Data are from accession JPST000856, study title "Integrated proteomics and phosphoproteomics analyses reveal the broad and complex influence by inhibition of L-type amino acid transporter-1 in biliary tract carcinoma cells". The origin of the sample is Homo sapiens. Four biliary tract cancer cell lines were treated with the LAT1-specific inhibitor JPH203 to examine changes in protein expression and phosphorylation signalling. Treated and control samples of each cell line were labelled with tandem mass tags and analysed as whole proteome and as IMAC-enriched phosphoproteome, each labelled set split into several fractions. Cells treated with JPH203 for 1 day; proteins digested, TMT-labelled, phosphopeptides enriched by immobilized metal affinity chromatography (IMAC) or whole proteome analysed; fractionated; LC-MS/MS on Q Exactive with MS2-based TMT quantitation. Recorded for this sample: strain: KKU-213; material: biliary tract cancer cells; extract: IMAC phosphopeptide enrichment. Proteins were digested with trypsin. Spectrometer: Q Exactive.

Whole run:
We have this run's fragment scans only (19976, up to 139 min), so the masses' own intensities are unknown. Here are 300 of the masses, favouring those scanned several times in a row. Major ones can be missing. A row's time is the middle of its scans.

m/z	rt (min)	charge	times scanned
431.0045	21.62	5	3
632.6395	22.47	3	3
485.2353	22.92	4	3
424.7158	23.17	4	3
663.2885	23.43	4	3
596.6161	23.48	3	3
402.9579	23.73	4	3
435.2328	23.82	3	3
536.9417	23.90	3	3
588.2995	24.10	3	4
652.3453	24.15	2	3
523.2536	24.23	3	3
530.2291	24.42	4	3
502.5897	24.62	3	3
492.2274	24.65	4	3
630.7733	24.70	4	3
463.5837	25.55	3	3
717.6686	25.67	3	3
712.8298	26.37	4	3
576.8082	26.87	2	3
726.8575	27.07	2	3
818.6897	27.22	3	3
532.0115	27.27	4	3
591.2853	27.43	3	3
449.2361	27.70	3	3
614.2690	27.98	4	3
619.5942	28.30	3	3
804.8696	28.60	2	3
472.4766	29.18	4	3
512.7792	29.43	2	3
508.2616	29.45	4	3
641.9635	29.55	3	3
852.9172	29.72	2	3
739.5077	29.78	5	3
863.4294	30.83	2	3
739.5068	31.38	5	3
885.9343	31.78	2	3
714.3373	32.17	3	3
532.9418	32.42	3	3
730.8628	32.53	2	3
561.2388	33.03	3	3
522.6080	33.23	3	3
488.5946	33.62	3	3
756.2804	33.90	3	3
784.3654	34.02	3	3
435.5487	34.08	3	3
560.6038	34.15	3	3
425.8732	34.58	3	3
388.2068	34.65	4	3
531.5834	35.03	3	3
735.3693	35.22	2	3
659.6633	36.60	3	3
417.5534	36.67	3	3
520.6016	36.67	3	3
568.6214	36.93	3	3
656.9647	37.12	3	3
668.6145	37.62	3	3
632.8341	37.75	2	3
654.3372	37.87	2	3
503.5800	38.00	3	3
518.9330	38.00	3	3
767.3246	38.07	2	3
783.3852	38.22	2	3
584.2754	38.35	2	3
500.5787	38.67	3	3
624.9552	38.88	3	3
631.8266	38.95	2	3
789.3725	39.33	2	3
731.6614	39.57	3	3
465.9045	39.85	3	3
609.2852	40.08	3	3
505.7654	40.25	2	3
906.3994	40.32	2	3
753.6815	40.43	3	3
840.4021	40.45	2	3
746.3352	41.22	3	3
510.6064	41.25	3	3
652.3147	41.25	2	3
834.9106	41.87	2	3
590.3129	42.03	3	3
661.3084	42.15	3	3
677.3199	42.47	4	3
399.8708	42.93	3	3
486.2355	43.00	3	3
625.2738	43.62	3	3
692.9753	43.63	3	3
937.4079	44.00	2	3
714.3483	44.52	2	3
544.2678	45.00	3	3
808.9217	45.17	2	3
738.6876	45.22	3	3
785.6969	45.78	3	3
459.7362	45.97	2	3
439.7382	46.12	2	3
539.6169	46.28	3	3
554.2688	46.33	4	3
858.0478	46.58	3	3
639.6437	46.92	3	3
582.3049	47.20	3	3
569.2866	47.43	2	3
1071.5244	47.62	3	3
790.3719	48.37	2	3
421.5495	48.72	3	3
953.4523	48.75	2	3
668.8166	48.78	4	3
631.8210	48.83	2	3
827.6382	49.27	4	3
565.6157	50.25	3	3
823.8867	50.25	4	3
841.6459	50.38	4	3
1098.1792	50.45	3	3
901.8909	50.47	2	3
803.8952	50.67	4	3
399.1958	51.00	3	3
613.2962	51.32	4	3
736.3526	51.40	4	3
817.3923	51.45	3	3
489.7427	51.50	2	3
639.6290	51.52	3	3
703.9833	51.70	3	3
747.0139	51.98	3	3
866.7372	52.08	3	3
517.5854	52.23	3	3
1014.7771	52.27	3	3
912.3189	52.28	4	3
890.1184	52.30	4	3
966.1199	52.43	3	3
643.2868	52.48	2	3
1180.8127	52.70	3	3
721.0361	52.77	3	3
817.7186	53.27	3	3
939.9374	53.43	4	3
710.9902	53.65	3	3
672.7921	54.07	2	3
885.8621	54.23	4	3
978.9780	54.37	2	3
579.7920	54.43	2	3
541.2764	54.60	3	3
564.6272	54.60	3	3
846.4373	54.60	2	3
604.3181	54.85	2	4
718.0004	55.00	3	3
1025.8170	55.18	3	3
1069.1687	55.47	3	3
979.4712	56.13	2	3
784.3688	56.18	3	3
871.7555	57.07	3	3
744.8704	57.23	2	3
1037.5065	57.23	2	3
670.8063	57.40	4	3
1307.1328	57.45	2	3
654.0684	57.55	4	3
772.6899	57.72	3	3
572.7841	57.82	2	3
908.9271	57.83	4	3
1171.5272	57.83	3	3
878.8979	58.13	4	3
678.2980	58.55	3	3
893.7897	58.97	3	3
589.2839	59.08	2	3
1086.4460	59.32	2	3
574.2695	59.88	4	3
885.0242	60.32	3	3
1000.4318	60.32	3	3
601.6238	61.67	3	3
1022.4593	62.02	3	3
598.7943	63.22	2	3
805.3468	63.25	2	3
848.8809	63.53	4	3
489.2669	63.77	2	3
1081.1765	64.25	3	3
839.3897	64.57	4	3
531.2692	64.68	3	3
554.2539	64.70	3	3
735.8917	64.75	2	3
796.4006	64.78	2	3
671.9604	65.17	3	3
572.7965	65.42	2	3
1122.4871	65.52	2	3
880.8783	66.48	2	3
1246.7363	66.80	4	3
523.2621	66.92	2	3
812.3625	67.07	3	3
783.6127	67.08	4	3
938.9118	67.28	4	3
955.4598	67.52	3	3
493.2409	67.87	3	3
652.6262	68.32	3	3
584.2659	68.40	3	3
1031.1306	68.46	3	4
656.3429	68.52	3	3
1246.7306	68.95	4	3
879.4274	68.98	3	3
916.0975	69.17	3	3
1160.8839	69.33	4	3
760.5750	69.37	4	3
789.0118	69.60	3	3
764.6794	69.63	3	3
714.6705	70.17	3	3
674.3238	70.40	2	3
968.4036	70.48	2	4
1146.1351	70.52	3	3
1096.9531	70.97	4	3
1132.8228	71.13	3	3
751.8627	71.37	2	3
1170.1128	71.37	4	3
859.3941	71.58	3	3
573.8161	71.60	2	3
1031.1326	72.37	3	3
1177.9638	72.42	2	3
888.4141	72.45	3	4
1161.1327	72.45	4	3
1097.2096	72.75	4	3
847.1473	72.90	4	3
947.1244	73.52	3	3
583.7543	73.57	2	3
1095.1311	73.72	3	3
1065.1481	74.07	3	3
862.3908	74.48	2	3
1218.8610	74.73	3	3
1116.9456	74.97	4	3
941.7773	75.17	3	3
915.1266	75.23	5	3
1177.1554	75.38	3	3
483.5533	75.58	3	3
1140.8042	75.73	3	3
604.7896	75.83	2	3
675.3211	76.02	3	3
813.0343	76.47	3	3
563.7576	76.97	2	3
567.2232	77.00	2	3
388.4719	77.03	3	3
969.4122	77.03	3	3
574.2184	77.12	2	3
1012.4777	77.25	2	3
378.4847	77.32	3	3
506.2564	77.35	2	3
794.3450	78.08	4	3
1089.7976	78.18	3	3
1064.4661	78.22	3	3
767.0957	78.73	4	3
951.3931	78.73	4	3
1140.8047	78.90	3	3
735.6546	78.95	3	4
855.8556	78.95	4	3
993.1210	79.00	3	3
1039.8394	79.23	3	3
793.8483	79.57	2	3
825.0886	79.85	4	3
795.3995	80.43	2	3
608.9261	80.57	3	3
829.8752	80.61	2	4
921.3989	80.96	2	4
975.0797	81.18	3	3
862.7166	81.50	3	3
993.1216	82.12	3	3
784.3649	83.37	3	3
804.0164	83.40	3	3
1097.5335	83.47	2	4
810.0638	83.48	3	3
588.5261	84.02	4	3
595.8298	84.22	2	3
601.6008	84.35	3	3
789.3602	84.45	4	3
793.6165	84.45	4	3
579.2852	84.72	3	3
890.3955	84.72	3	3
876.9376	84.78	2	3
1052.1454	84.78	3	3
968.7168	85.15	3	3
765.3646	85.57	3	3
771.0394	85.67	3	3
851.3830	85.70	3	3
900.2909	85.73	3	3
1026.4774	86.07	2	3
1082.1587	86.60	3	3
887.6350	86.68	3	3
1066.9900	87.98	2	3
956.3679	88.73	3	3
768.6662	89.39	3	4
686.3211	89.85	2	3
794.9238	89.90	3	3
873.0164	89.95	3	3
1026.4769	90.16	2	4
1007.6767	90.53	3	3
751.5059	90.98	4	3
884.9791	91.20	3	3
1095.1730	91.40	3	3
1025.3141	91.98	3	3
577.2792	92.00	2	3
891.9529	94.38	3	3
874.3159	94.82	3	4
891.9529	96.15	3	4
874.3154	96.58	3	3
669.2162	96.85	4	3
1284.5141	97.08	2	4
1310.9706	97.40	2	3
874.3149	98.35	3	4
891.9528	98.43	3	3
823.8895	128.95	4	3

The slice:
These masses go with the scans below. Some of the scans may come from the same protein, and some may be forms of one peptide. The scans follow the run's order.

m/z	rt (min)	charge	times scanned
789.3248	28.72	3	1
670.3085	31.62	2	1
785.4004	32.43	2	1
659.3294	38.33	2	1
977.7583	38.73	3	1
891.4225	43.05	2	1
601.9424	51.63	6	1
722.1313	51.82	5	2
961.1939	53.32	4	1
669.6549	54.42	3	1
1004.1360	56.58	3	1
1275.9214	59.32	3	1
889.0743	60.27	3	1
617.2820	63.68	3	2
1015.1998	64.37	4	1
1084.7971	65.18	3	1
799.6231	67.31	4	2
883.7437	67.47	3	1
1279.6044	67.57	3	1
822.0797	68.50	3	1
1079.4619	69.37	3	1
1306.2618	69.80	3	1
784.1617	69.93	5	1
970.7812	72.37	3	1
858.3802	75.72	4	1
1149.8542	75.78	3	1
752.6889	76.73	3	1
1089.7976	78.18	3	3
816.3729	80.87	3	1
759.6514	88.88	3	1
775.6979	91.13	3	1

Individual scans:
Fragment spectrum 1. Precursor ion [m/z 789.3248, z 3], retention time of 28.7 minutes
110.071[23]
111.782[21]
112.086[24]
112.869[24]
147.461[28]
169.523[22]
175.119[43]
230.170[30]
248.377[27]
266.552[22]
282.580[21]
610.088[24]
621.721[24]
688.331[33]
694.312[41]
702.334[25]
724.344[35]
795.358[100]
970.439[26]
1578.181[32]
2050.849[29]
Shortlist: unidentified

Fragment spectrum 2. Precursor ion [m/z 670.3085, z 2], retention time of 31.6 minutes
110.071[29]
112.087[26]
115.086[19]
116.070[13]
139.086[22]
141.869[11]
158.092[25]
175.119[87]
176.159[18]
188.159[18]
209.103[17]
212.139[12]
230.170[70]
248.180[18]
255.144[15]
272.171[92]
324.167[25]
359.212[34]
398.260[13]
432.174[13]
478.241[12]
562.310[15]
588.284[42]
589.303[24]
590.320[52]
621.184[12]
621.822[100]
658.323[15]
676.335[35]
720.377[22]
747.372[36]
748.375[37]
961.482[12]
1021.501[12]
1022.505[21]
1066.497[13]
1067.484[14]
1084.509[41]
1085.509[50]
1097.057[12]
Shortlist:
  (+229.16)-ETESAPGS(+79.97)PR | very high
Source protein: La-related protein 1 (LARP1, Q6PKG0)
Marked peaks: 272.171 y2, 175.119 y1, 230.170 whole tag, 747.372 b5, 676.335 b4, 359.212 b1, 112.087 immonium R-NH3, 158.092 y1-NH3, 589.303 b3, 255.144 y2-NH3, 658.323 b4-H2O

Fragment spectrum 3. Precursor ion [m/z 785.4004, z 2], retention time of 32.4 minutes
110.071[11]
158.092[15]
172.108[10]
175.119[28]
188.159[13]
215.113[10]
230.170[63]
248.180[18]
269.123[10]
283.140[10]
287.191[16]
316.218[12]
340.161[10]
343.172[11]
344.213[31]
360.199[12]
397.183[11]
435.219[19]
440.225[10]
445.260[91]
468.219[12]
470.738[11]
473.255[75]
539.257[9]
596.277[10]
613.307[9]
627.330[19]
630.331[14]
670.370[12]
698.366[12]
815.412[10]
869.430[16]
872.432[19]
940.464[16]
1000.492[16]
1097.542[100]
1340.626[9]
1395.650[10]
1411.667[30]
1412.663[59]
Shortlist:
  (+229.16)-GGEPGAGGGAAGAAGAGR | very high
Source protein: La-related protein 1 (LARP1, Q6PKG0)
Marked peaks: 1097.542 y15, 445.260 a3, 473.255 b3, 230.170 whole tag, 344.213 b2, 175.119 y1, 627.330 b5, 872.432 y12, 869.430 b9, 940.464 b10, 1000.492 y14, 287.191 b1, 158.092 y1-NH3, 630.331 y8, 316.218 a2, 670.370 a6, 360.199 y4, 698.366 b6, 397.183 internal PGAGGG, 343.172 y4-NH3, 215.113 y2-NH3, 815.412 y11, 340.161 internal PGAGG, 283.140 internal PGAG, 613.307 y8-NH3

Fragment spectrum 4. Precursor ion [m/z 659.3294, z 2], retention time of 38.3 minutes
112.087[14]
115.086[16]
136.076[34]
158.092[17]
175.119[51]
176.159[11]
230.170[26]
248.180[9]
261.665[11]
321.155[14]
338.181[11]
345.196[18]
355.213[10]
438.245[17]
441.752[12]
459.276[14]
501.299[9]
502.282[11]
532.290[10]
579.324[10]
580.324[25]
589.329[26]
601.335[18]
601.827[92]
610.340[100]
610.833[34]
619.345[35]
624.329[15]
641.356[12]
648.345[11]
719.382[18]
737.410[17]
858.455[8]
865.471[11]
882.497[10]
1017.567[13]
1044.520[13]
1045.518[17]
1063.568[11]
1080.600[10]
Shortlist:
  (+229.16)-DRAS(+79.97)LQYR | very high
Source protein: Inner nuclear membrane protein Man1 (LEMD3, Q9Y2U8)
Marked peaks: 610.340 precursor-H3PO4++, 175.119 y1, 136.076 immonium Y, 230.170 whole tag, 719.382 y6-H3PO4, 345.196 b1, 438.245 y7-H3PO4++, 158.092 y1-NH3, 112.087 immonium R-NH3, 321.155 y2-NH3, 441.752 b6-H3PO4++, 641.356 b4-H3PO4, 648.345 y5-H3PO4, 338.181 y2, 882.497 b6-H3PO4, 579.324 y4, 501.299 b2

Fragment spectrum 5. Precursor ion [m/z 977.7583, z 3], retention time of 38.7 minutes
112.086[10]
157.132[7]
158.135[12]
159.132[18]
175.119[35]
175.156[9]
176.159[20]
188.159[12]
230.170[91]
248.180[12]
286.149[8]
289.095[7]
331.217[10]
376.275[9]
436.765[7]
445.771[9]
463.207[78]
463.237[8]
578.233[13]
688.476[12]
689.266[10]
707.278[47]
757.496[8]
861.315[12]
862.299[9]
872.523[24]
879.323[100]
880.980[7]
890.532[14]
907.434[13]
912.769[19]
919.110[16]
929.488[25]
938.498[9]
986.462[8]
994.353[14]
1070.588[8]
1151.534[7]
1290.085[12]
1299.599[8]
Shortlist:
  (+229.16)-TK(+229.16)S(+79.97)DES(+79.97)GEEK(+229.16)NGDEDC(+57.02)QR | very high
Source protein: La-related protein 1 (LARP1, Q6PKG0)
Marked peaks: 879.323 y7, 230.170 whole tag, 463.207 y3, 707.278 y5, 175.119 y1, 872.523 b4-H3PO4, 578.233 y4, 688.476 b2, 861.315 y7-H2O, 689.266 y5-H2O, 331.217 b1, 112.086 immonium R-NH3, 862.299 y7-NH3, 286.149 y2-NH3, 757.496 b3-H3PO4, 289.095 internal C(+57.02)Q, 436.765 b4-H3PO4++

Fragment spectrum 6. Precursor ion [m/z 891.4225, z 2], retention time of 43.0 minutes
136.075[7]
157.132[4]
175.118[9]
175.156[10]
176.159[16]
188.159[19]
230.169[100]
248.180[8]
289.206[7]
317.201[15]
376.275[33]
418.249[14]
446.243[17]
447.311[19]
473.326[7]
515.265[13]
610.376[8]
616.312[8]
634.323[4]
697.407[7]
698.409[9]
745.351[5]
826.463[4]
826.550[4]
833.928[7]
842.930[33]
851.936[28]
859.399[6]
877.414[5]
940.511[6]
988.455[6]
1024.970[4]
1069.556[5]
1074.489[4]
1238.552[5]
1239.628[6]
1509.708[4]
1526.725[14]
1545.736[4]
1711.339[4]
Shortlist:
  (+229.16)-SES(+79.97)TENQSYAK(+229.16) | high
  (+229.16)-SEST(+79.97)ENQSYAK(+229.16) | very low
The site of the modification is ambiguous.
Source protein: Erbin (ERBIN, Q96RT1)
Marked peaks for the first candidate: 230.169 whole tag, 376.275 y1, 447.311 y2, 446.243 b2, 317.201 b1, 418.249 a2, 515.265 b3-H3PO4, 610.376 y3, 616.312 b4-H3PO4, 136.075 immonium Y, 289.206 a1, 697.407 y4, 859.399 b6-H3PO4, 745.351 b5-H3PO4, 1074.489 b8-H3PO4

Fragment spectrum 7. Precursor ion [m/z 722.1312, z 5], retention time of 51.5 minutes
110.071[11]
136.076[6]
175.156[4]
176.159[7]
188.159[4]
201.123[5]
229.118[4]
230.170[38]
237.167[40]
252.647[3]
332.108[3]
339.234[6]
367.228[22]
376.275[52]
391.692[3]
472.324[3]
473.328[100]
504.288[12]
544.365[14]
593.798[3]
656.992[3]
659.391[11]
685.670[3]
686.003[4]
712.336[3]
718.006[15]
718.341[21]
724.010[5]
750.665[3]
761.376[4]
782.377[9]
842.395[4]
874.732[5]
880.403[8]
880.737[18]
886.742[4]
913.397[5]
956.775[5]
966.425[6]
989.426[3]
Shortlist:
  (+229.16)-HHYDS(+79.97)DEK(+229.16)S(+79.97)ETRENGVTDDLDAPK(+229.16) isolated at M+1 | very low
  (+229.16)-HHYDS(+79.97)DEK(+229.16)SETRENGVT(+79.97)DDLDAPK(+229.16) isolated at M+1 | very low
  (+229.16)-HHYDS(+79.97)DEK(+229.16)SET(+79.97)RENGVTDDLDAPK(+229.16) isolated at M+1 | very low
  (+229.16)-HHYDSDEK(+229.16)S(+79.97)ET(+79.97)REN(+0.98)GVTDDLDAPK(+229.16) | very low
Source protein: ATP-dependent RNA helicase DDX50 (DDX50, Q9BQ39), if the peptide is right
Marked peaks for the first candidate: 473.328 y2, 376.275 y1, 237.167 y2++, 230.170 whole tag, 367.228 b1, 544.365 y3, 504.288 b2, 659.391 y4, 110.071 immonium H, 782.377 b4, 339.234 a1, 136.076 immonium Y, 966.425 b6-H3PO4, 201.123 internal VT, 229.118 internal DL, 332.108 internal TDD, 391.692 b4++, 252.647 b2++

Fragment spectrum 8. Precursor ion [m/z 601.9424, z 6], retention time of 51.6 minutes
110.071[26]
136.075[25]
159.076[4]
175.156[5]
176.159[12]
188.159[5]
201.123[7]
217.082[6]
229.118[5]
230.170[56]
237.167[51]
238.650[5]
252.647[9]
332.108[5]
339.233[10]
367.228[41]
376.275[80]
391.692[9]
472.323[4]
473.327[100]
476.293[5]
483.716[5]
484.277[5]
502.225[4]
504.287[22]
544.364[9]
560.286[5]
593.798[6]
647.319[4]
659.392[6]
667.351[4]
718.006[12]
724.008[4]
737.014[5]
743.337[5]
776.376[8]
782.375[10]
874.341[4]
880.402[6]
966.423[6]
Shortlist:
  (+229.16)-HHYDS(+79.97)DEK(+229.16)S(+79.97)ETRENGVTDDLDAPK(+229.16) isolated at M+1 | very low
  (+229.16)-HHYDS(+79.97)DEK(+229.16)SETRENGVT(+79.97)DDLDAPK(+229.16) isolated at M+1 | very low
  (+229.16)-HHYDS(+79.97)DEK(+229.16)SET(+79.97)RENGVTDDLDAPK(+229.16) isolated at M+1 | very low
  (+229.16)-HHYDSDEK(+229.16)S(+79.97)ETREN(+0.98)GVT(+79.97)DDLDAPK(+229.16) | very low
Source protein: ATP-dependent RNA helicase DDX50 (DDX50, Q9BQ39)
Marked peaks for the first candidate: 473.327 y2, 376.275 y1, 230.170 whole tag, 237.167 y2++, 367.228 b1, 110.071 immonium H, 136.075 immonium Y, 504.287 b2, 339.233 a1, 782.375 b4, 544.364 y3, 252.647 b2++, 391.692 b4++, 201.123 internal VT, 217.082 internal TD, 966.423 b6-H3PO4, 659.392 y4, 476.293 a2, 332.108 internal TDD, 483.716 b6-H3PO4++, 229.118 internal DL, 667.351 b3

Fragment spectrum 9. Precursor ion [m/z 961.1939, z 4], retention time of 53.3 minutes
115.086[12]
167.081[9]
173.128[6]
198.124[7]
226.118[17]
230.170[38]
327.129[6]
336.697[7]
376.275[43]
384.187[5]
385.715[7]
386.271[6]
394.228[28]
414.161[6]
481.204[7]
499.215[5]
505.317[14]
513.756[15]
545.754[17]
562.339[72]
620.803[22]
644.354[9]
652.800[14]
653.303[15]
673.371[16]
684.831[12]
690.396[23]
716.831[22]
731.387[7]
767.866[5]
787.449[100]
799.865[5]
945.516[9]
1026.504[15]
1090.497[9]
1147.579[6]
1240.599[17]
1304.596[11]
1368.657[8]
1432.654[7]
Shortlist:
  (+229.16)-REESPM(+15.99)DVDQPS(+79.97)PSAQDTQSIASDGTPQGEK(+229.16) | moderate
Source protein: E3 ubiquitin-protein ligase HUWE1 (HUWE1, Q7Z6Z7), if the peptide is right
Marked peaks: 787.449 y5, 562.339 y3, 376.275 y1, 230.170 whole tag, 394.228 y5++, 690.396 y4, 716.831 b10++, 1240.599 b9-CH4SO, 226.118 internal QP, 545.754 b7++, 673.371 y4-NH3, 653.303 b9++ 13C, 1026.504 b7-CH4SO, 652.800 b9++, 505.317 y2, 1304.596 b9, 945.516 y7, 644.354 b3, 1090.497 b7, 1368.657 b10-CH4SO, 1432.654 b10, 336.697 y4-H2O++, 385.715 y5-NH3++, 731.387 b4, 198.124 internal QP-CO, 1147.579 y9, 386.271 b1, 499.215 internal PSAQD, 384.187 internal PSAQ, 799.865 b12-H3PO4++

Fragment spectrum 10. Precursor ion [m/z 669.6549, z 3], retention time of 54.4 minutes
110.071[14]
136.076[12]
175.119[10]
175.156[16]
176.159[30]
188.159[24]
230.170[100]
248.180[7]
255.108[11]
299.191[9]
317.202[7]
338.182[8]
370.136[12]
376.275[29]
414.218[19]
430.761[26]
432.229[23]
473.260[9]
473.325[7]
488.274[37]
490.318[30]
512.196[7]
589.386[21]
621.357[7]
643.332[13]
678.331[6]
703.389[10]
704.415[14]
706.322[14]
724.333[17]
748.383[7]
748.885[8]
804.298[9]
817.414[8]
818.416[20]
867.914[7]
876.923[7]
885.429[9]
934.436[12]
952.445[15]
Shortlist:
  (+229.16)-S(+79.97)DYEIDDRDVNK(+229.16) | very high
Source protein: La-related protein 1 (LARP1, Q6PKG0)
Marked peaks: 230.170 whole tag, 488.274 y6++, 490.318 y2, 376.275 y1, 430.761 y5++, 589.386 y3, 414.218 b2-H3PO4, 706.322 b4-H3PO4, 704.415 y4, 136.076 immonium Y, 934.436 b6-H3PO4, 804.298 b4, 748.885 y10++ 13C, 748.383 y10++, 512.196 b2

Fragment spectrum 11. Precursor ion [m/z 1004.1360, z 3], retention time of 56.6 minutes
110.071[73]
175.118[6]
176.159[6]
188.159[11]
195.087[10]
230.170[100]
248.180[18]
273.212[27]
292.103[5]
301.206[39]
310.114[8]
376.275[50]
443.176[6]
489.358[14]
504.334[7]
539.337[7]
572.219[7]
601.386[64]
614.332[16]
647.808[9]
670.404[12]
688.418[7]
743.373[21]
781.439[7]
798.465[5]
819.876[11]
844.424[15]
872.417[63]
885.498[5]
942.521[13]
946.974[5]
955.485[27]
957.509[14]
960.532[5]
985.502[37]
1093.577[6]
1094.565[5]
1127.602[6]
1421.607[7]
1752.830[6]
Shortlist:
  (+229.16)-APSEEELHGDQTDFGQGSQS(+79.97)PQK(+229.16) | moderate
  (+229.16)-APSEEELHGDQTDFGQGS(+79.97)QSPQK(+229.16) | very low
The site of the modification is ambiguous.
Source protein: Protein phosphatase Slingshot homolog 3 (SSH3, Q8TE77)
Marked peaks for the first candidate: 230.170 whole tag, 110.071 immonium H, 601.386 y3, 872.417 b6, 376.275 y1, 301.206 b1, 985.502 b7, 273.212 a1, 743.373 b5, 614.332 b4, 844.424 a6, 957.509 a7, 942.521 y7-H3PO4, 670.404 y4-H3PO4, 819.876 b13++, 195.087 internal HG, 647.808 b10++, 310.114 internal HGD, 572.219 internal PSEEE, 504.334 y2, 1127.602 y9-H3PO4, 443.176 internal PSEE, 798.465 y5-H3PO4, 885.498 y6-H3PO4

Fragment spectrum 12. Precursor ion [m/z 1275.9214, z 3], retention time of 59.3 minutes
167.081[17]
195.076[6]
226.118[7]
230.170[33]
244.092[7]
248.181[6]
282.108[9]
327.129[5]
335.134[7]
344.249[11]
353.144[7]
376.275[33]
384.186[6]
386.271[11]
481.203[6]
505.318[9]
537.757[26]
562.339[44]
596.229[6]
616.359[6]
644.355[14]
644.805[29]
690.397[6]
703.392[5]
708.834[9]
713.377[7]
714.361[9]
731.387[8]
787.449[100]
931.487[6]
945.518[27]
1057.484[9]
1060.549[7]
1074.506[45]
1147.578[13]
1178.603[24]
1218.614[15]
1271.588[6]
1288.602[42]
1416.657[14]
Shortlist:
  (+229.16)-REESPMDVDQPS(+79.97)PSAQDTQSIASDGTPQGEK(+229.16) | low
  (+229.16)-REESPMDVDQPSPSAQDTQS(+79.97)IASDGTPQGEK(+229.16) | very low
  (+229.16)-REESPMDVDQPSPSAQDT(+79.97)QSIASDGTPQGEK(+229.16) | very low
  (+229.16)-REESPMDVDQPSPS(+79.97)AQDTQSIASDGTPQGEK(+229.16) | very low
The site of the modification is ambiguous.
Source protein: E3 ubiquitin-protein ligase HUWE1 (HUWE1, Q7Z6Z7)
Marked peaks for the first candidate: 787.449 y5, 1074.506 b7, 562.339 y3, 1288.602 b9, 376.275 y1, 230.170 whole tag, 644.805 b9++, 945.518 y7, 537.757 b7++, 1218.614 y10, 644.355 b3, 1416.657 b10, 1147.578 y9, 386.271 b1, 505.318 y2, 708.834 b10++, 1057.484 b7-NH3, 714.361 b4-NH3, 731.387 b4, 713.377 b4-H2O, 1060.549 y8, 244.092 internal DQ, 226.118 internal QP, 690.397 y4, 616.359 a3, 384.186 internal PSAQ, 703.392 a4

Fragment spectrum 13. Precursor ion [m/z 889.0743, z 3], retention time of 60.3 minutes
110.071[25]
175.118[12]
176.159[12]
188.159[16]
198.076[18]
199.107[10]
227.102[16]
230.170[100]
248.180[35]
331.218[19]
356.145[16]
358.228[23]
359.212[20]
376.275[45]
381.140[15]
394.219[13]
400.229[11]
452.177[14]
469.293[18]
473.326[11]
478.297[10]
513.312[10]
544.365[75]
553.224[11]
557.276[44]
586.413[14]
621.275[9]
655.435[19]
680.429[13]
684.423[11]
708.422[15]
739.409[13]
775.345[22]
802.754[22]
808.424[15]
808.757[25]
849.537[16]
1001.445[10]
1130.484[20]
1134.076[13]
Shortlist:
  (+229.16)-EM(+15.99)DMS(+79.97)PEEVVASPRAS(+79.97)PAK(+229.16) | low
  (+229.16)-EM(+15.99)DMS(+79.97)PEEVVAS(+79.97)PRASPAK(+229.16) | very low
  (+229.16)-EM(+15.99)DMSPEEVVAS(+79.97)PRAS(+79.97)PAK(+229.16) | very low
The site of the modification is ambiguous.
Source protein: E3 ubiquitin-protein ligase TRIM32 (TRIM32, Q13049)
Marked peaks for the first candidate: 230.170 whole tag, 544.365 y3, 376.275 y1, 557.276 b3-CH4SO, 359.212 b1, 331.218 a1, 469.293 y7-H3PO4++, 356.145 internal PEE, 684.423 y5-H3PO4, 621.275 b3

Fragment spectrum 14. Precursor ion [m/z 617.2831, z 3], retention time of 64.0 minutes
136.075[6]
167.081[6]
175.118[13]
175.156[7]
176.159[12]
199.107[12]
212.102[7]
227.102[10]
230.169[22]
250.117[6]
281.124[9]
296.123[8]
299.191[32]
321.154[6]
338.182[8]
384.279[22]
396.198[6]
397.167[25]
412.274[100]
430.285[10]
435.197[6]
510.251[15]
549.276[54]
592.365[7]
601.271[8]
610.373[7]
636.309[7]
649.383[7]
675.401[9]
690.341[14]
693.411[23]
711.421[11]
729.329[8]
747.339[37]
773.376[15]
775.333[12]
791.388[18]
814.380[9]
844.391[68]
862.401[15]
Shortlist:
  (+229.16)-S(+79.97)LPTT(+79.97)VPESPNYR | moderate
  (+229.16)-S(+79.97)LPT(+79.97)TVPESPNYR | very low
  (+229.16)-S(+79.97)LPTTVPES(+79.97)PNYR | very low
The site of the modification is ambiguous.
Source protein: La-related protein 1 (LARP1, Q6PKG0)
Marked peaks for the first candidate: 412.274 b2-H3PO4, 844.391 y7-H2O, 549.276 y4, 747.339 y6-H2O, 397.167 b1, 230.169 whole tag, 791.388 b5-H3PO4, 510.251 b2, 862.401 y7, 690.341 b4-H2O, 175.118 y1, 199.107 internal PT, 227.102 internal PE, 338.182 y2, 636.309 y5, 610.373 b4-H3PO4, 212.102 internal PN, 321.154 y2-NH3, 435.197 y3-NH3, 136.075 immonium Y

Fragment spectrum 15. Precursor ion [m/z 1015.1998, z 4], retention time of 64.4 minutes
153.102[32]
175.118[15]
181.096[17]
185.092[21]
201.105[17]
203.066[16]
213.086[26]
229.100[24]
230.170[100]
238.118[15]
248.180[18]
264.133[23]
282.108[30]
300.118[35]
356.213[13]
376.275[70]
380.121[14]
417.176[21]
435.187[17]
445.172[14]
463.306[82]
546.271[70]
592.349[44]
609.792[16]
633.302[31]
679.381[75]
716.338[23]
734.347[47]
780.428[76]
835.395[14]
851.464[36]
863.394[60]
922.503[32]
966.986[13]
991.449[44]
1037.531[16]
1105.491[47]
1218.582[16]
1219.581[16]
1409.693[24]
Shortlist:
  (+229.16)-SNDSTEQNLSDGT(+79.97)PMPDSYPTTPSSTDAATSESK(+229.16) isolated at M+1 | low
  (+229.16)-SNDSTEQNLSDGTPMPDSYPTT(+79.97)PSSTDAATSESK(+229.16) isolated at M+1 | very low
  (+229.16)-SNDSTEQNLSDGTPMPDS(+79.97)YPTTPSSTDAATSESK(+229.16) isolated at M+1 | very low
  (+229.16)-SNDSTEQNLS(+79.97)DGTPMPDSYPTTPSSTDAATSESK(+229.16) isolated at M+1 | very low
The site of the modification is ambiguous.
Source protein: E3 ubiquitin-protein ligase HUWE1 (HUWE1, Q7Z6Z7), if the peptide is right
Marked peaks for the first candidate: 230.170 whole tag, 463.306 y2, 780.428 y5, 679.381 y4, 376.275 y1, 546.271 b3, 863.394 b6, 1105.491 b8, 734.347 b5, 991.449 b7, 592.349 y3, 851.464 y6, 300.118 internal PDS, 922.503 y7, 633.302 b4, 282.108 internal PDS-H2O, 213.086 internal PD, 1409.693 y12, 229.100 internal PM, 716.338 b5-H2O, 185.092 internal PS, 201.105 internal PM-CO, 1219.581 b9 13C, 1218.582 b9, 203.066 internal DS, 1037.531 y8, 835.395 a6

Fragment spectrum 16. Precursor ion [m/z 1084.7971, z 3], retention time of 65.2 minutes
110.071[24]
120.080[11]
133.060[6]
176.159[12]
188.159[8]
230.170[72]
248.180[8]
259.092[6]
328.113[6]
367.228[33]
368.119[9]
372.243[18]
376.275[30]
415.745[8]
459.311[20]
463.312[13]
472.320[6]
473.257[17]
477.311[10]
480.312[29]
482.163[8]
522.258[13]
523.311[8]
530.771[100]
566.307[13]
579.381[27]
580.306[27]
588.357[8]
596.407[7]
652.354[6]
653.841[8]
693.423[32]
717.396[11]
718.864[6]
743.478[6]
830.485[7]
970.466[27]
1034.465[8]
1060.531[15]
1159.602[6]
Shortlist:
  (+229.16)-HIVNHDDVFEESEELS(+79.97)S(+79.97)DEEM(+15.99)K(+229.16) | low
  (+229.16)-HIVNHDDVFEES(+79.97)EELS(+79.97)SDEEM(+15.99)K(+229.16) | very low
  (+229.16)-HIVNHDDVFEES(+79.97)EELSS(+79.97)DEEM(+15.99)K(+229.16) | very low
The site of the modification is ambiguous.
Source protein: Erbin (ERBIN, Q96RT1)
Marked peaks for the first candidate: 530.771 b7++, 230.170 whole tag, 367.228 b1, 693.423 b4, 376.275 y1, 480.312 b2, 579.381 b3, 580.306 b8++, 110.071 immonium H, 459.311 y2-CH4SO, 473.257 b6++, 1060.531 b7, 522.258 b7-NH3++, 120.080 immonium F, 717.396 y4-CH4SO, 368.119 internal HDD, 523.311 y2, 653.841 b9++, 482.163 internal NHDD, 588.357 y3-CH4SO, 415.745 b5++, 830.485 b5, 259.092 internal EE, 1159.602 b8, 652.354 y3

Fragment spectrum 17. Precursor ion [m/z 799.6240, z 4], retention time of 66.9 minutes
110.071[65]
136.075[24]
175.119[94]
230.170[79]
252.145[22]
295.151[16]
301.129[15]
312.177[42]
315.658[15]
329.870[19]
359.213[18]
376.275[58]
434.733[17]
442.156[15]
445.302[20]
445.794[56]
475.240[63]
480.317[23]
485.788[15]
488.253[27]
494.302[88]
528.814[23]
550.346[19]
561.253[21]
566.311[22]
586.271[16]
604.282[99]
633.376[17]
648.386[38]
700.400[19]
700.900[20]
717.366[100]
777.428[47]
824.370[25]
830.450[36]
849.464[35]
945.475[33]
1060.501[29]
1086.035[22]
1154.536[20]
Shortlist:
  (+229.16)-ERK(+229.16)N(+0.98)S(+79.97)IT(+79.97)EISDNEDDLLEYHR | high
Source protein: Pleckstrin homology-like domain family B member 1 (PHLDB1, Q86UU1)
Marked peaks: 717.366 y5, 604.282 y4, 175.119 y1, 494.302 b4++, 230.170 whole tag, 110.071 immonium H, 475.240 y3, 312.177 y2, 830.450 y6, 945.475 y7, 1060.501 y8, 136.075 immonium Y, 528.814 b5-H3PO4++, 329.870 b4+++, 359.213 b1, 295.151 y2-NH3, 586.271 y4-H2O, 301.129 internal YH, 485.788 b4-NH3++

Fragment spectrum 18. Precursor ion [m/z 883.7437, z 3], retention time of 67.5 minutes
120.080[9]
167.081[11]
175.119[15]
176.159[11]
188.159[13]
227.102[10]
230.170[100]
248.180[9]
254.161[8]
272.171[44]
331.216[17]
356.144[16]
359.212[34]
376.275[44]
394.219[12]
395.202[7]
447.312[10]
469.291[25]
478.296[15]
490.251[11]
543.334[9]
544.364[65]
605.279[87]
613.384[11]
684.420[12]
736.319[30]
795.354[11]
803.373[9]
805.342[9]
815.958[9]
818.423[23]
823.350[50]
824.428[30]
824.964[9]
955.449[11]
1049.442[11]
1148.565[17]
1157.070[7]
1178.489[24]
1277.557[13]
Shortlist:
  (+229.16)-EMDMSPEEVVAS(+79.97)PRAS(+79.97)PAK(+229.16) | very high
Source protein: E3 ubiquitin-protein ligase TRIM32 (TRIM32, Q13049)
Marked peaks: 230.170 whole tag, 605.279 b3, 544.364 y3, 823.350 b5, 376.275 y1, 359.212 b1, 736.319 b4, 469.291 y7-H3PO4++, 1178.489 b8, 331.216 a1, 356.144 internal PEE, 1277.557 b9, 684.420 y5-H3PO4, 1049.442 b7, 490.251 b2, 795.354 a5, 613.384 y4-H3PO4, 227.102 internal PE, 447.312 y2, 805.342 b5-H2O, 254.161 internal PR

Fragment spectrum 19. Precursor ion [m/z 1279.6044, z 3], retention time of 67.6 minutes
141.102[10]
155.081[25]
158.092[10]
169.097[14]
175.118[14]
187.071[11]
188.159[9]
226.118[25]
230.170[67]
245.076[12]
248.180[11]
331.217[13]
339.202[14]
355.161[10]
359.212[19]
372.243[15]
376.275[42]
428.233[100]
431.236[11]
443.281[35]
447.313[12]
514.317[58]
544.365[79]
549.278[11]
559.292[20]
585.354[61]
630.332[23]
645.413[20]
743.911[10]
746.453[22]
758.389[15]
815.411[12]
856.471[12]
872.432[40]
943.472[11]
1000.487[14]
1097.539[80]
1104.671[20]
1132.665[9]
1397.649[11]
Relative to scan 3, this peptide measures about 2267.01 Da heavier. Shared peaks include that scan's y1, y8, y11, y12, y14 and y15.
Shortlist:
  (+229.16)-ES(+79.97)PRPLQLPGAEGPAISDGEEGGGEPGAGGGAAGAAGAGR | high
Source protein: La-related protein 1 (LARP1, Q6PKG0)
Marked peaks: 428.233 b2-H3PO4, 1097.539 y15, 230.170 whole tag, 872.432 y12, 155.081 internal PG, 226.118 internal PGA, 630.332 y8, 559.292 y7, 359.212 b1, 758.389 y10, 339.202 internal PLQ, 1000.487 y14, 175.118 y1, 169.097 internal PA, 331.217 a1, 856.471 b15-H3PO4++, 815.411 y11, 1397.649 y19, 943.472 y13, 549.278 y15++, 187.071 internal EG, 431.236 y5, 355.161 internal PGAE, 141.102 internal PA-CO, 743.911 b12-H3PO4++, 158.092 y1-NH3, 1132.665 b8-H3PO4

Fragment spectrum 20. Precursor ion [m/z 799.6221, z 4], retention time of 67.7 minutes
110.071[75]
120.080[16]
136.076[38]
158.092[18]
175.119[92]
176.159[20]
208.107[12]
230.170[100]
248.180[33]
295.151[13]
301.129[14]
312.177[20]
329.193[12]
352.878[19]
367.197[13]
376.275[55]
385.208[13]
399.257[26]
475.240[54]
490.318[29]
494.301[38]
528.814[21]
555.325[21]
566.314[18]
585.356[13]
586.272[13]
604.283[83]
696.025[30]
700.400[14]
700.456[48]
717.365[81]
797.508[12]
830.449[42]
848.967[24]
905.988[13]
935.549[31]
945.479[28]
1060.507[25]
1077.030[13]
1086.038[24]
Same precursor as scan 17. Shared peaks include scan 17's y1, y2, y3, y4, y5, y6, y7 and y8.
Shortlist:
  (+229.16)-ERK(+229.16)N(+0.98)S(+79.97)IT(+79.97)EISDNEDDLLEYHR | high
Source protein: Pleckstrin homology-like domain family B member 1 (PHLDB1, Q86UU1)
Marked peaks: 230.170 whole tag, 175.119 y1, 604.283 y4, 717.365 y5, 110.071 immonium H, 475.240 y3, 830.449 y6, 136.076 immonium Y, 494.301 b4++, 945.479 y7, 1060.507 y8, 528.814 b5-H3PO4++, 312.177 y2, 158.092 y1-NH3, 301.129 internal YH, 586.272 y4-H2O, 585.356 b6-H3PO4++, 295.151 y2-NH3

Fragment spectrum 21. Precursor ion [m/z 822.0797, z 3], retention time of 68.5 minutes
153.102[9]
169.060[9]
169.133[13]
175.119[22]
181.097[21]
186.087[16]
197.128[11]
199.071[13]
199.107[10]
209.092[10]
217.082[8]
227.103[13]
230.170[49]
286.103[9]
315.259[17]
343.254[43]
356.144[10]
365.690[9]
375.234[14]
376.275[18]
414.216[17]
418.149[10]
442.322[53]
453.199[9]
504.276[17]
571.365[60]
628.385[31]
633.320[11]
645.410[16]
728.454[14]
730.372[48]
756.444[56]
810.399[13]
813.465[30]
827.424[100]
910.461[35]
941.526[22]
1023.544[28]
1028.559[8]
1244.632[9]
Shortlist:
  (+229.16)-IVEGQGQSSEVIT(+79.97)PPEEISR | very high
Source protein: Kinesin-like protein KIF1B (KIF1B, O60333)
Marked peaks: 827.424 y7, 571.365 b3, 756.444 b5, 442.322 b2, 230.170 whole tag, 730.372 y6, 343.254 b1, 910.461 y8-H3PO4, 628.385 b4, 813.465 b6, 1023.544 y9-H3PO4, 941.526 b7, 175.119 y1, 414.216 y7++, 504.276 y4, 315.259 a1, 186.087 internal GQ, 375.234 y3, 728.454 a5, 810.399 y7-NH3, 227.103 internal PE, 199.071 internal SE-H2O, 633.320 y5, 209.092 internal PE-H2O, 199.107 internal PE-CO, 356.144 internal PEE, 453.199 internal PPEE, 1244.632 b10, 365.690 y6++, 217.082 internal SE, 1028.559 b8

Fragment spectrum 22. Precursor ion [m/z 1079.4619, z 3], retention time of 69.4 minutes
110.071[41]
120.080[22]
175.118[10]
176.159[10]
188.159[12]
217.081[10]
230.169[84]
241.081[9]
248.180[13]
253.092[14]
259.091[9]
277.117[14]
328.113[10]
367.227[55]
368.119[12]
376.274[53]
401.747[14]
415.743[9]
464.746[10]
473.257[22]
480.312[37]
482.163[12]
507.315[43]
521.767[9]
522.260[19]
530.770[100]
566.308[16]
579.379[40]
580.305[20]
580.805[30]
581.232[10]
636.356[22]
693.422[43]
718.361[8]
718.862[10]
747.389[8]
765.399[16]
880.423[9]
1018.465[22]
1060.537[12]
Shortlist:
  (+229.16)-HIVNHDDVFEESEELS(+79.97)S(+79.97)DEEMK(+229.16) | very low
  (+229.16)-HIVNHDDVFEES(+79.97)EELSS(+79.97)DEEMK(+229.16) | very low
  (+229.16)-HIVNHDDVFEES(+79.97)EELS(+79.97)SDEEMK(+229.16) | very low
The site of the modification is ambiguous.
Source protein: Erbin (ERBIN, Q96RT1)
Marked peaks for the first candidate: 530.770 b7++, 230.169 whole tag, 367.227 b1, 376.274 y1, 693.422 b4, 507.315 y2, 110.071 immonium H, 579.379 b3, 480.312 b2, 636.356 y3, 473.257 b6++, 120.080 immonium F, 580.305 b8++, 522.260 b7-NH3++, 765.399 y4, 277.117 internal FE, 253.092 internal HD, 1060.537 b7, 482.163 internal NHDD, 368.119 internal HDD, 464.746 b6-NH3++, 718.862 b10++ 13C, 217.081 internal ES, 880.423 y5, 259.091 internal EE, 415.743 b5++, 521.767 b7-H2O++, 241.081 internal EE-H2O, 718.361 b10++, 747.389 y4-H2O

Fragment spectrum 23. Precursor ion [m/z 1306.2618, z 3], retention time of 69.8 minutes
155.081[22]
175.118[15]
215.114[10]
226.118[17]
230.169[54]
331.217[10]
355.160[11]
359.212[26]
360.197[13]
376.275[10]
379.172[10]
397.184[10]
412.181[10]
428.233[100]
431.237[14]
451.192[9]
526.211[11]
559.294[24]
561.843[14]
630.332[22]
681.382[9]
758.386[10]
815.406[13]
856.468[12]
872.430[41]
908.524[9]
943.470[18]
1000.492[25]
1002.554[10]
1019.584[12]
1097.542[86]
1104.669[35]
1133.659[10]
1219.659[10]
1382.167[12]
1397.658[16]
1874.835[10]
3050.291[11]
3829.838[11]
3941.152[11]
Compared with scan 19, the neutral mass is about 79.97 Da heavier. Shared peaks include scan 19's y8, y10, y11, y12, y13, y14, y15 and y19.
Shortlist:
  (+229.16)-ES(+79.97)PRPLQLPGAEGPAIS(+79.97)DGEEGGGEPGAGGGAAGAAGAGR | high
Source protein: La-related protein 1 (LARP1, Q6PKG0)
Marked peaks: 428.233 b2-H3PO4, 1097.542 y15, 230.169 whole tag, 872.430 y12, 359.212 b1, 1000.492 y14, 559.294 y7, 155.081 internal PG, 630.332 y8, 943.470 y13, 226.118 internal PGA, 1397.658 y19, 175.118 y1, 431.237 y5, 815.406 y11, 360.197 y4, 856.468 b15-H3PO4++, 1019.584 b7-H3PO4, 355.160 internal PGAE, 526.211 b2, 397.184 internal PGAGGG, 412.181 internal PGAEG, 758.386 y10, 331.217 a1, 215.114 y2-NH3, 681.382 b4-H3PO4

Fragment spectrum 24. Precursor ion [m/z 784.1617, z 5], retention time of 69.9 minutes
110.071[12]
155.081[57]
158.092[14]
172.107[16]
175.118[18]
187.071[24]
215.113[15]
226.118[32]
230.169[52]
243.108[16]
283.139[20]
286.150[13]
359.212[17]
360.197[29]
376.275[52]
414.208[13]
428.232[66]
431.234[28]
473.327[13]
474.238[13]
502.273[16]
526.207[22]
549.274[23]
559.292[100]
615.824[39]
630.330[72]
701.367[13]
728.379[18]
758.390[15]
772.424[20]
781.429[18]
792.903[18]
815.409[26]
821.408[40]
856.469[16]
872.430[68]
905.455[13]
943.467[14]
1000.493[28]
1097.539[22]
The same neutral mass as scan 23, in a different charge state and at about the same time. The peaks in common include scan 23's y7, y8, y10, y11, y12, y13, y14 and y15.
Shortlist:
  (+229.16)-ES(+79.97)PRPLQLPGAEGPAIS(+79.97)DGEEGGGEPGAGGGAAGAAGAGR | very high
Source protein: La-related protein 1 (LARP1, Q6PKG0)
Marked peaks: 559.292 y7, 630.330 y8, 872.430 y12, 428.232 b2-H3PO4, 155.081 internal PG, 230.169 whole tag, 821.408 b13++, 615.824 b8++, 226.118 internal PGA, 360.197 y4, 431.234 y5, 1000.493 y14, 815.409 y11, 187.071 internal EG, 549.274 y15++, 1097.539 y15, 526.207 b2, 283.139 internal PGAG, 772.424 b13-H3PO4++, 792.903 b12++, 175.118 y1, 728.379 b11++, 359.212 b1, 502.273 y6, 243.108 internal GAGG, 856.469 b15-H3PO4++, 758.390 y10, 215.113 y2-NH3, 158.092 y1-NH3, 943.467 y13, 286.150 y3-NH3, 701.367 y9, 414.208 y5-NH3, 905.455 b15++

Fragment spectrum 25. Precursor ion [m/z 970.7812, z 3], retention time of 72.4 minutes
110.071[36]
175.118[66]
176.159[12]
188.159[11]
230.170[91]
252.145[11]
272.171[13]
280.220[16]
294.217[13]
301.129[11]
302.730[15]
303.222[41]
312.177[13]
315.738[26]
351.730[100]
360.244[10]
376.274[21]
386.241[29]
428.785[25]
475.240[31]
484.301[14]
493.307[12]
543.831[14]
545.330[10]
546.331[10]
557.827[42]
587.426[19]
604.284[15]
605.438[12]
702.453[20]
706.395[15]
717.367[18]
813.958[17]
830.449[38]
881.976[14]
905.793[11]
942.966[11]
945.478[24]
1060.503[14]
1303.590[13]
Relative to scan 20, this peptide measures about 285.14 Da lighter. Shared peaks include that scan's y1, y2, y3, y4, y5, y6, y7 and y8. Shifted by that mass, divided by the ion's charge: that scan's b4++ to 351.730 (b2++ here).
Shortlist:
  (+229.16)-K(+229.16)N(+0.98)S(+79.97)IT(+79.97)EISDNEDDLLEYHR | high
Source protein: Pleckstrin homology-like domain family B member 1 (PHLDB1, Q86UU1)
Marked peaks: 351.730 b2++, 230.170 whole tag, 175.118 y1, 830.449 y6, 110.071 immonium H, 475.240 y3, 386.241 b3-H3PO4++, 945.478 y7, 702.453 b2, 587.426 b1, 717.367 y5, 604.284 y4, 1060.503 y8, 312.177 y2, 294.217 b1++, 1303.590 y10, 301.129 internal YH

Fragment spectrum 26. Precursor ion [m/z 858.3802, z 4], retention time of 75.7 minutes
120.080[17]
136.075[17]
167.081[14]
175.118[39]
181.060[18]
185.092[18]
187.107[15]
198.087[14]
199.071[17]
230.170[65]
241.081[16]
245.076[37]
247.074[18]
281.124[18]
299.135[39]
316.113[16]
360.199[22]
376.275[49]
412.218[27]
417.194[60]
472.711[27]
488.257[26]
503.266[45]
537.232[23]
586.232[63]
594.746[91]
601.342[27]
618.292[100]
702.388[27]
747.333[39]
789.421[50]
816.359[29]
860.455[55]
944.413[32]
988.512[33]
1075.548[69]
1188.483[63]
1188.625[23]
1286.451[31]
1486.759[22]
Shortlist:
  (+229.16)-SGEDES(+79.97)QEDVLMDEAPSNLSQASTLQANR | high
Source protein: E3 ubiquitin-protein ligase HUWE1 (HUWE1, Q7Z6Z7)
Marked peaks: 618.292 b4, 1075.548 y10, 230.170 whole tag, 1188.483 b9-H3PO4, 860.455 y8, 789.421 y7, 503.266 b3, 175.118 y1, 299.135 internal PSN, 747.333 b5, 245.076 internal ED, 988.512 y9, 944.413 b7-H3PO4, 1286.451 b9, 816.359 b6-H3PO4, 601.342 y5, 412.218 internal PSNL, 702.388 y6, 488.257 y4, 1188.625 y11, 360.199 y3, 1486.759 y14, 185.092 internal PS, 281.124 internal PSN-H2O, 247.074 internal MD, 316.113 internal DEA, 167.081 internal PS-H2O

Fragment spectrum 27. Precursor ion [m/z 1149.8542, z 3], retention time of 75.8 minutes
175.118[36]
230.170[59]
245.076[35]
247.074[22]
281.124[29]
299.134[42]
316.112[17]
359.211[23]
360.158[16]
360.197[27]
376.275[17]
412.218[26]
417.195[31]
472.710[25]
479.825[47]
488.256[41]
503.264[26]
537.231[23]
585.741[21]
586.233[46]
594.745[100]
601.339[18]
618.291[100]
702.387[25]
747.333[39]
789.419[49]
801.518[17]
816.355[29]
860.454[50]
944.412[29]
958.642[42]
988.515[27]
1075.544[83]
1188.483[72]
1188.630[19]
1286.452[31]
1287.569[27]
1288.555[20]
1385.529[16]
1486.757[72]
Shortlist:
  (+229.16)-SGEDES(+79.97)QEDVLM(+15.99)DEAPSNLSQASTLQANR isolated at M+1 | very high
Source protein: E3 ubiquitin-protein ligase HUWE1 (HUWE1, Q7Z6Z7)
Marked peaks: 618.291 b4, 1075.544 y10, 1486.757 y14, 1188.483 b9-H3PO4, 230.170 whole tag, 860.454 y8, 789.419 y7, 299.134 internal PSN, 488.256 y4, 747.333 b5, 175.118 y1, 245.076 internal ED, 1286.452 b9, 944.412 b7-H3PO4, 281.124 internal PSN-H2O, 816.355 b6-H3PO4, 988.515 y9, 360.197 y3, 503.264 b3, 412.218 internal PSNL, 702.387 y6, 1188.630 y11, 601.339 y5, 316.112 internal DEA, 1385.529 b10

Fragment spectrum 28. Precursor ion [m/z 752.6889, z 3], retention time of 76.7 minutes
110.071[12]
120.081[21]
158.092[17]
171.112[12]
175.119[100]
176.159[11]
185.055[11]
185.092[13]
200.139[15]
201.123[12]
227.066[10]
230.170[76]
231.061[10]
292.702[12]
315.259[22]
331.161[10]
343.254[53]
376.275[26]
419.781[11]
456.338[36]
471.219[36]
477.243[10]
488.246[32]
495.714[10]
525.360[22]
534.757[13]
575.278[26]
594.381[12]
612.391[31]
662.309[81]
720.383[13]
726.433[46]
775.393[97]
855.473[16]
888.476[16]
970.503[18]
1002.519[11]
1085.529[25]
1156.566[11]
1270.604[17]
Shortlist:
  (+229.16)-LLS(+79.97)SNEDDANILSSPTDR | moderate
  (+229.16)-LLSS(+79.97)NEDDANILSSPTDR | very low
The site of the modification is ambiguous.
Source protein: Mediator of RNA polymerase II transcription subunit 24 (MED24, O75448)
Marked peaks for the first candidate: 175.119 y1, 775.393 y7, 662.309 y6, 230.170 whole tag, 343.254 b1, 726.433 b5-H3PO4, 456.338 b2, 471.219 y4-NH3, 488.246 y4, 612.391 b4-H3PO4, 575.278 y5, 1085.529 b8-H3PO4, 525.360 b3-H3PO4, 315.259 a1, 970.503 b7-H3PO4, 158.092 y1-NH3, 1270.604 b10-H3PO4, 855.473 b6-H3PO4, 888.476 y8, 185.092 internal SP, 201.123 internal LS, 1156.566 b9-H3PO4, 1002.519 y9, 231.061 internal DD

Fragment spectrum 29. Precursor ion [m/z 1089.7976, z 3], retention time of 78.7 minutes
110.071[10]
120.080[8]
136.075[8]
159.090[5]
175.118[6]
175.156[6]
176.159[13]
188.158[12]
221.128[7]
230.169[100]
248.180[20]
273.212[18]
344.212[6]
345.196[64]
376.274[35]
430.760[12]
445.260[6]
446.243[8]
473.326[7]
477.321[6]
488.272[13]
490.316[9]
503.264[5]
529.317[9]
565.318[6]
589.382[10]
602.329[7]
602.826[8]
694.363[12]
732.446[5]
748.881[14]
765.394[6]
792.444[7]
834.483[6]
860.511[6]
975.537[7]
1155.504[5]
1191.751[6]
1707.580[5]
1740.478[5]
Shortlist:
  (+229.16)-NTFT(+79.97)AWS(+79.97)DEESDYEIDDRDVNK(+229.16) | very low
  (+229.16)-NTFT(+79.97)AWSDEES(+79.97)DYEIDDRDVNK(+229.16) | very low
  (+229.16)-NTFT(+79.97)AWSDEESDY(+79.97)EIDDRDVNK(+229.16) | very low
The site of the modification is ambiguous.
Source protein: La-related protein 1 (LARP1, Q6PKG0), if the peptide is right
Marked peaks for the first candidate: 230.169 whole tag, 376.274 y1, 488.272 y6++, 430.760 y5++, 589.382 y3, 490.316 y2, 602.826 y8++ 13C, 136.075 immonium Y, 120.080 immonium F, 975.537 y6, 602.329 y8++, 344.212 b1, 445.260 b2, 860.511 y5, 159.090 immonium W

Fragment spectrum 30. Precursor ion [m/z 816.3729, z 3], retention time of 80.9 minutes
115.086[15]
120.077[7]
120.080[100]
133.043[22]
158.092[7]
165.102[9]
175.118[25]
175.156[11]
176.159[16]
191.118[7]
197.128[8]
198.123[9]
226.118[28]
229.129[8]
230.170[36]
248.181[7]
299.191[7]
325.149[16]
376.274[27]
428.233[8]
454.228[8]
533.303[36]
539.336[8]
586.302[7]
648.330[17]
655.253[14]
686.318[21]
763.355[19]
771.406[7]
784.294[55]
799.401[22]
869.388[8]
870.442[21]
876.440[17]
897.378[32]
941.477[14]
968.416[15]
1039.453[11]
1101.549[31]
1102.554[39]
Shortlist:
  (+229.16)-S(+79.97)EEELAAFC(+57.02)PQLDDSTVAR | very high
Source protein: Reticulophagy regulator 3 (RETREG3, Q86VR2)
Marked peaks: 120.080 immonium F, 784.294 b4, 1102.554 y10 13C, 230.170 whole tag, 533.303 y5, 897.378 b5, 1101.549 y10, 226.118 internal PQ, 175.118 y1, 133.043 immonium C(cam), 799.401 b5-H3PO4, 870.442 b6-H3PO4, 686.318 b4-H3PO4, 763.355 y7, 648.330 y6, 876.440 y8, 968.416 b6, 941.477 b7-H3PO4, 655.253 b3, 1039.453 b7, 198.123 internal PQ-CO, 454.228 internal PQLD, 229.129 y2-NH3, 428.233 b2-H3PO4, 869.388 a5, 158.092 y1-NH3

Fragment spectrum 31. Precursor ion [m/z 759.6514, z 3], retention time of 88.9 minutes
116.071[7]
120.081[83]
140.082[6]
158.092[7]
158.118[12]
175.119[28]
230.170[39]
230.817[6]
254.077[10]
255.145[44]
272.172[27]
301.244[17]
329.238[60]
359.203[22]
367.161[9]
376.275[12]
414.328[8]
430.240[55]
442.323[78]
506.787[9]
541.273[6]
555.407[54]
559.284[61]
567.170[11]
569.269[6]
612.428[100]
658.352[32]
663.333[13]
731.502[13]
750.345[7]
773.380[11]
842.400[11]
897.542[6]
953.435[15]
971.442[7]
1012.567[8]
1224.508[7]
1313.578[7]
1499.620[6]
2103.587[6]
Shortlist:
  (+229.16)-VLLGFS(+79.97)S(+79.97)DES(+79.97)DVEASPR | very high
Source protein: Inner nuclear membrane protein Man1 (LEMD3, Q9Y2U8)
Marked peaks: 612.428 b4, 120.081 immonium F, 442.323 b2, 559.284 y5, 329.238 b1, 430.240 y4, 555.407 b3, 255.145 y2-NH3, 230.170 whole tag, 658.352 y6, 175.119 y1, 272.172 y2, 359.203 y3, 301.244 a1, 842.400 y8-H3PO4, 773.380 y7, 414.328 a2, 158.092 y1-NH3, 971.442 y9-H3PO4, 541.273 y5-H2O

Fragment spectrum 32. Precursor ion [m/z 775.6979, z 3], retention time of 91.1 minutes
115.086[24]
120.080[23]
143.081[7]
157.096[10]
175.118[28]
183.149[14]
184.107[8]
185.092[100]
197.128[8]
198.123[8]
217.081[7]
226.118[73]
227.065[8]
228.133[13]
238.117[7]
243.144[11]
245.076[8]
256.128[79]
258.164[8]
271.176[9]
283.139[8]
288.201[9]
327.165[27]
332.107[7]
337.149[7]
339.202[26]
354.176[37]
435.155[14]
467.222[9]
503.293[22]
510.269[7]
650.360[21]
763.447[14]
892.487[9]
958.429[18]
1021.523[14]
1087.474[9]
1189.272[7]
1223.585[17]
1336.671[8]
Shortlist:
  (+42.01)-AAAAAS(+79.97)APQQLSDEELFSQLR | very high
Source protein: Inner nuclear membrane protein Man1 (LEMD3, Q9Y2U8)
Marked peaks: 185.092 b2, 256.128 b3, 226.118 internal PQ, 354.176 internal PQQ, 175.118 y1, 327.165 b4, 115.086 internal AA-CO, 120.080 immonium F, 503.293 y4, 650.360 y5, 1223.585 y10, 763.447 y6, 1021.523 y8, 228.133 a3, 243.144 y4-H2O++, 157.096 a2, 271.176 y2-NH3, 288.201 y2, 467.222 b6-H3PO4, 892.487 y7, 1336.671 y11, 227.065 internal DE-H2O, 198.123 internal PQ-CO, 245.076 internal DE, 143.081 internal AA, 332.107 internal SDE, 217.081 internal DE-CO, 238.117 b3-H2O

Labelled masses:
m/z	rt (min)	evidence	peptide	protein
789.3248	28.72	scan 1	unassigned	-
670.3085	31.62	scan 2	(+229.16)-ETESAPGS(+79.97)PR	LARP1
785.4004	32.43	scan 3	(+229.16)-GGEPGAGGGAAGAAGAGR	LARP1
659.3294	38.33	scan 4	(+229.16)-DRAS(+79.97)LQYR	LEMD3
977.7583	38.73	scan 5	(+229.16)-TK(+229.16)S(+79.97)DES(+79.97)GEEK(+229.16)NGDEDC(+57.02)QR	LARP1
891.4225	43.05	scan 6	(+229.16)-SES(+79.97)TENQSYAK(+229.16) (site uncertain)	ERBIN
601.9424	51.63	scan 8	(+229.16)-HHYDS(+79.97)DEK(+229.16)S(+79.97)ETRENGVTDDLDAPK(+229.16) isolated at M+1 (modification uncertain)	DDX50
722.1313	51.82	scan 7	(+229.16)-HHYDS(+79.97)DEK(+229.16)S(+79.97)ETRENGVTDDLDAPK(+229.16) isolated at M+1 (only a guess)	DDX50, if the peptide is right
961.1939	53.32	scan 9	(+229.16)-REESPM(+15.99)DVDQPS(+79.97)PSAQDTQSIASDGTPQGEK(+229.16) (uncertain)	HUWE1, if the peptide is right
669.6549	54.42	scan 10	(+229.16)-S(+79.97)DYEIDDRDVNK(+229.16)	LARP1
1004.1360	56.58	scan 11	(+229.16)-APSEEELHGDQTDFGQGSQS(+79.97)PQK(+229.16) (site uncertain)	SSH3
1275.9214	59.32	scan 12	(+229.16)-REESPMDVDQPS(+79.97)PSAQDTQSIASDGTPQGEK(+229.16) (site uncertain)	HUWE1
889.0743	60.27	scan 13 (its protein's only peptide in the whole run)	(+229.16)-EM(+15.99)DMS(+79.97)PEEVVASPRAS(+79.97)PAK(+229.16) (site uncertain)	TRIM32 (rests on one peptide)
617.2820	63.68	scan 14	(+229.16)-S(+79.97)LPTT(+79.97)VPESPNYR (site uncertain)	LARP1
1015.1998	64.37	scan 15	(+229.16)-SNDSTEQNLSDGT(+79.97)PMPDSYPTTPSSTDAATSESK(+229.16) isolated at M+1 (only a guess)	HUWE1, if the peptide is right
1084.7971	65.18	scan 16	(+229.16)-HIVNHDDVFEESEELS(+79.97)S(+79.97)DEEM(+15.99)K(+229.16) (site uncertain)	ERBIN
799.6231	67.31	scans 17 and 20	(+229.16)-ERK(+229.16)N(+0.98)S(+79.97)IT(+79.97)EISDNEDDLLEYHR	PHLDB1
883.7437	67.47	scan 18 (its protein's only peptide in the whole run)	(+229.16)-EMDMSPEEVVAS(+79.97)PRAS(+79.97)PAK(+229.16)	TRIM32 (rests on one peptide)
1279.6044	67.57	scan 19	(+229.16)-ES(+79.97)PRPLQLPGAEGPAISDGEEGGGEPGAGGGAAGAAGAGR	LARP1
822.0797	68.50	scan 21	(+229.16)-IVEGQGQSSEVIT(+79.97)PPEEISR	KIF1B
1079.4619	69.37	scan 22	(+229.16)-HIVNHDDVFEESEELS(+79.97)S(+79.97)DEEMK(+229.16) (site uncertain)	ERBIN
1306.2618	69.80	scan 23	(+229.16)-ES(+79.97)PRPLQLPGAEGPAIS(+79.97)DGEEGGGEPGAGGGAAGAAGAGR	LARP1
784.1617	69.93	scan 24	(+229.16)-ES(+79.97)PRPLQLPGAEGPAIS(+79.97)DGEEGGGEPGAGGGAAGAAGAGR	LARP1
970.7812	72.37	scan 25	(+229.16)-K(+229.16)N(+0.98)S(+79.97)IT(+79.97)EISDNEDDLLEYHR	PHLDB1
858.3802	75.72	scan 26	(+229.16)-SGEDES(+79.97)QEDVLMDEAPSNLSQASTLQANR	HUWE1
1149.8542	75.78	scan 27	(+229.16)-SGEDES(+79.97)QEDVLM(+15.99)DEAPSNLSQASTLQANR isolated at M+1	HUWE1
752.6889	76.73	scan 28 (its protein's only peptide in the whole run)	(+229.16)-LLS(+79.97)SNEDDANILSSPTDR (site uncertain)	MED24 (rests on one peptide)
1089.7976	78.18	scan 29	(+229.16)-NTFT(+79.97)AWS(+79.97)DEESDYEIDDRDVNK(+229.16) (only a guess)	LARP1, if the peptide is right
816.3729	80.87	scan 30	(+229.16)-S(+79.97)EEELAAFC(+57.02)PQLDDSTVAR	RETREG3
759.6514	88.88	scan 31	(+229.16)-VLLGFS(+79.97)S(+79.97)DES(+79.97)DVEASPR	LEMD3
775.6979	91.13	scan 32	(+42.01)-AAAAAS(+79.97)APQQLSDEELFSQLR	LEMD3

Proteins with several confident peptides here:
- Scans 2, 3, 5, 10, 14, 19, 23 and 24: 6 peptides of La-related protein 1 (LARP1, Q6PKG0). These scans cover residues 74-113, 223-240, 514-523, 631-642 and 766-778 of its 1096 residues. Scan 29 may belong here too.
- Scans 4, 31 and 32: 3 peptides of Inner nuclear membrane protein Man1 (LEMD3, Q9Y2U8). These scans cover residues 2-22, 135-151 and 161-168 of its 911 residues.
- Scans 6, 16 and 22: 2 peptides of Erbin (ERBIN, Q96RT1). These scans cover residues 587-608 and 1013-1023 of its 1412 residues.
- Scans 12, 26 and 27: 2 peptides of E3 ubiquitin-protein ligase HUWE1 (HUWE1, Q7Z6Z7). These scans cover residues 2372-2400 and 3805-3835 of its 4374 residues. Scans 9 and 15 may belong here too.
- Scans 17, 20 and 25: 2 peptides of Pleckstrin homology-like domain family B member 1 (PHLDB1, Q86UU1). These scans cover residues 574-594 of its 1377 residues.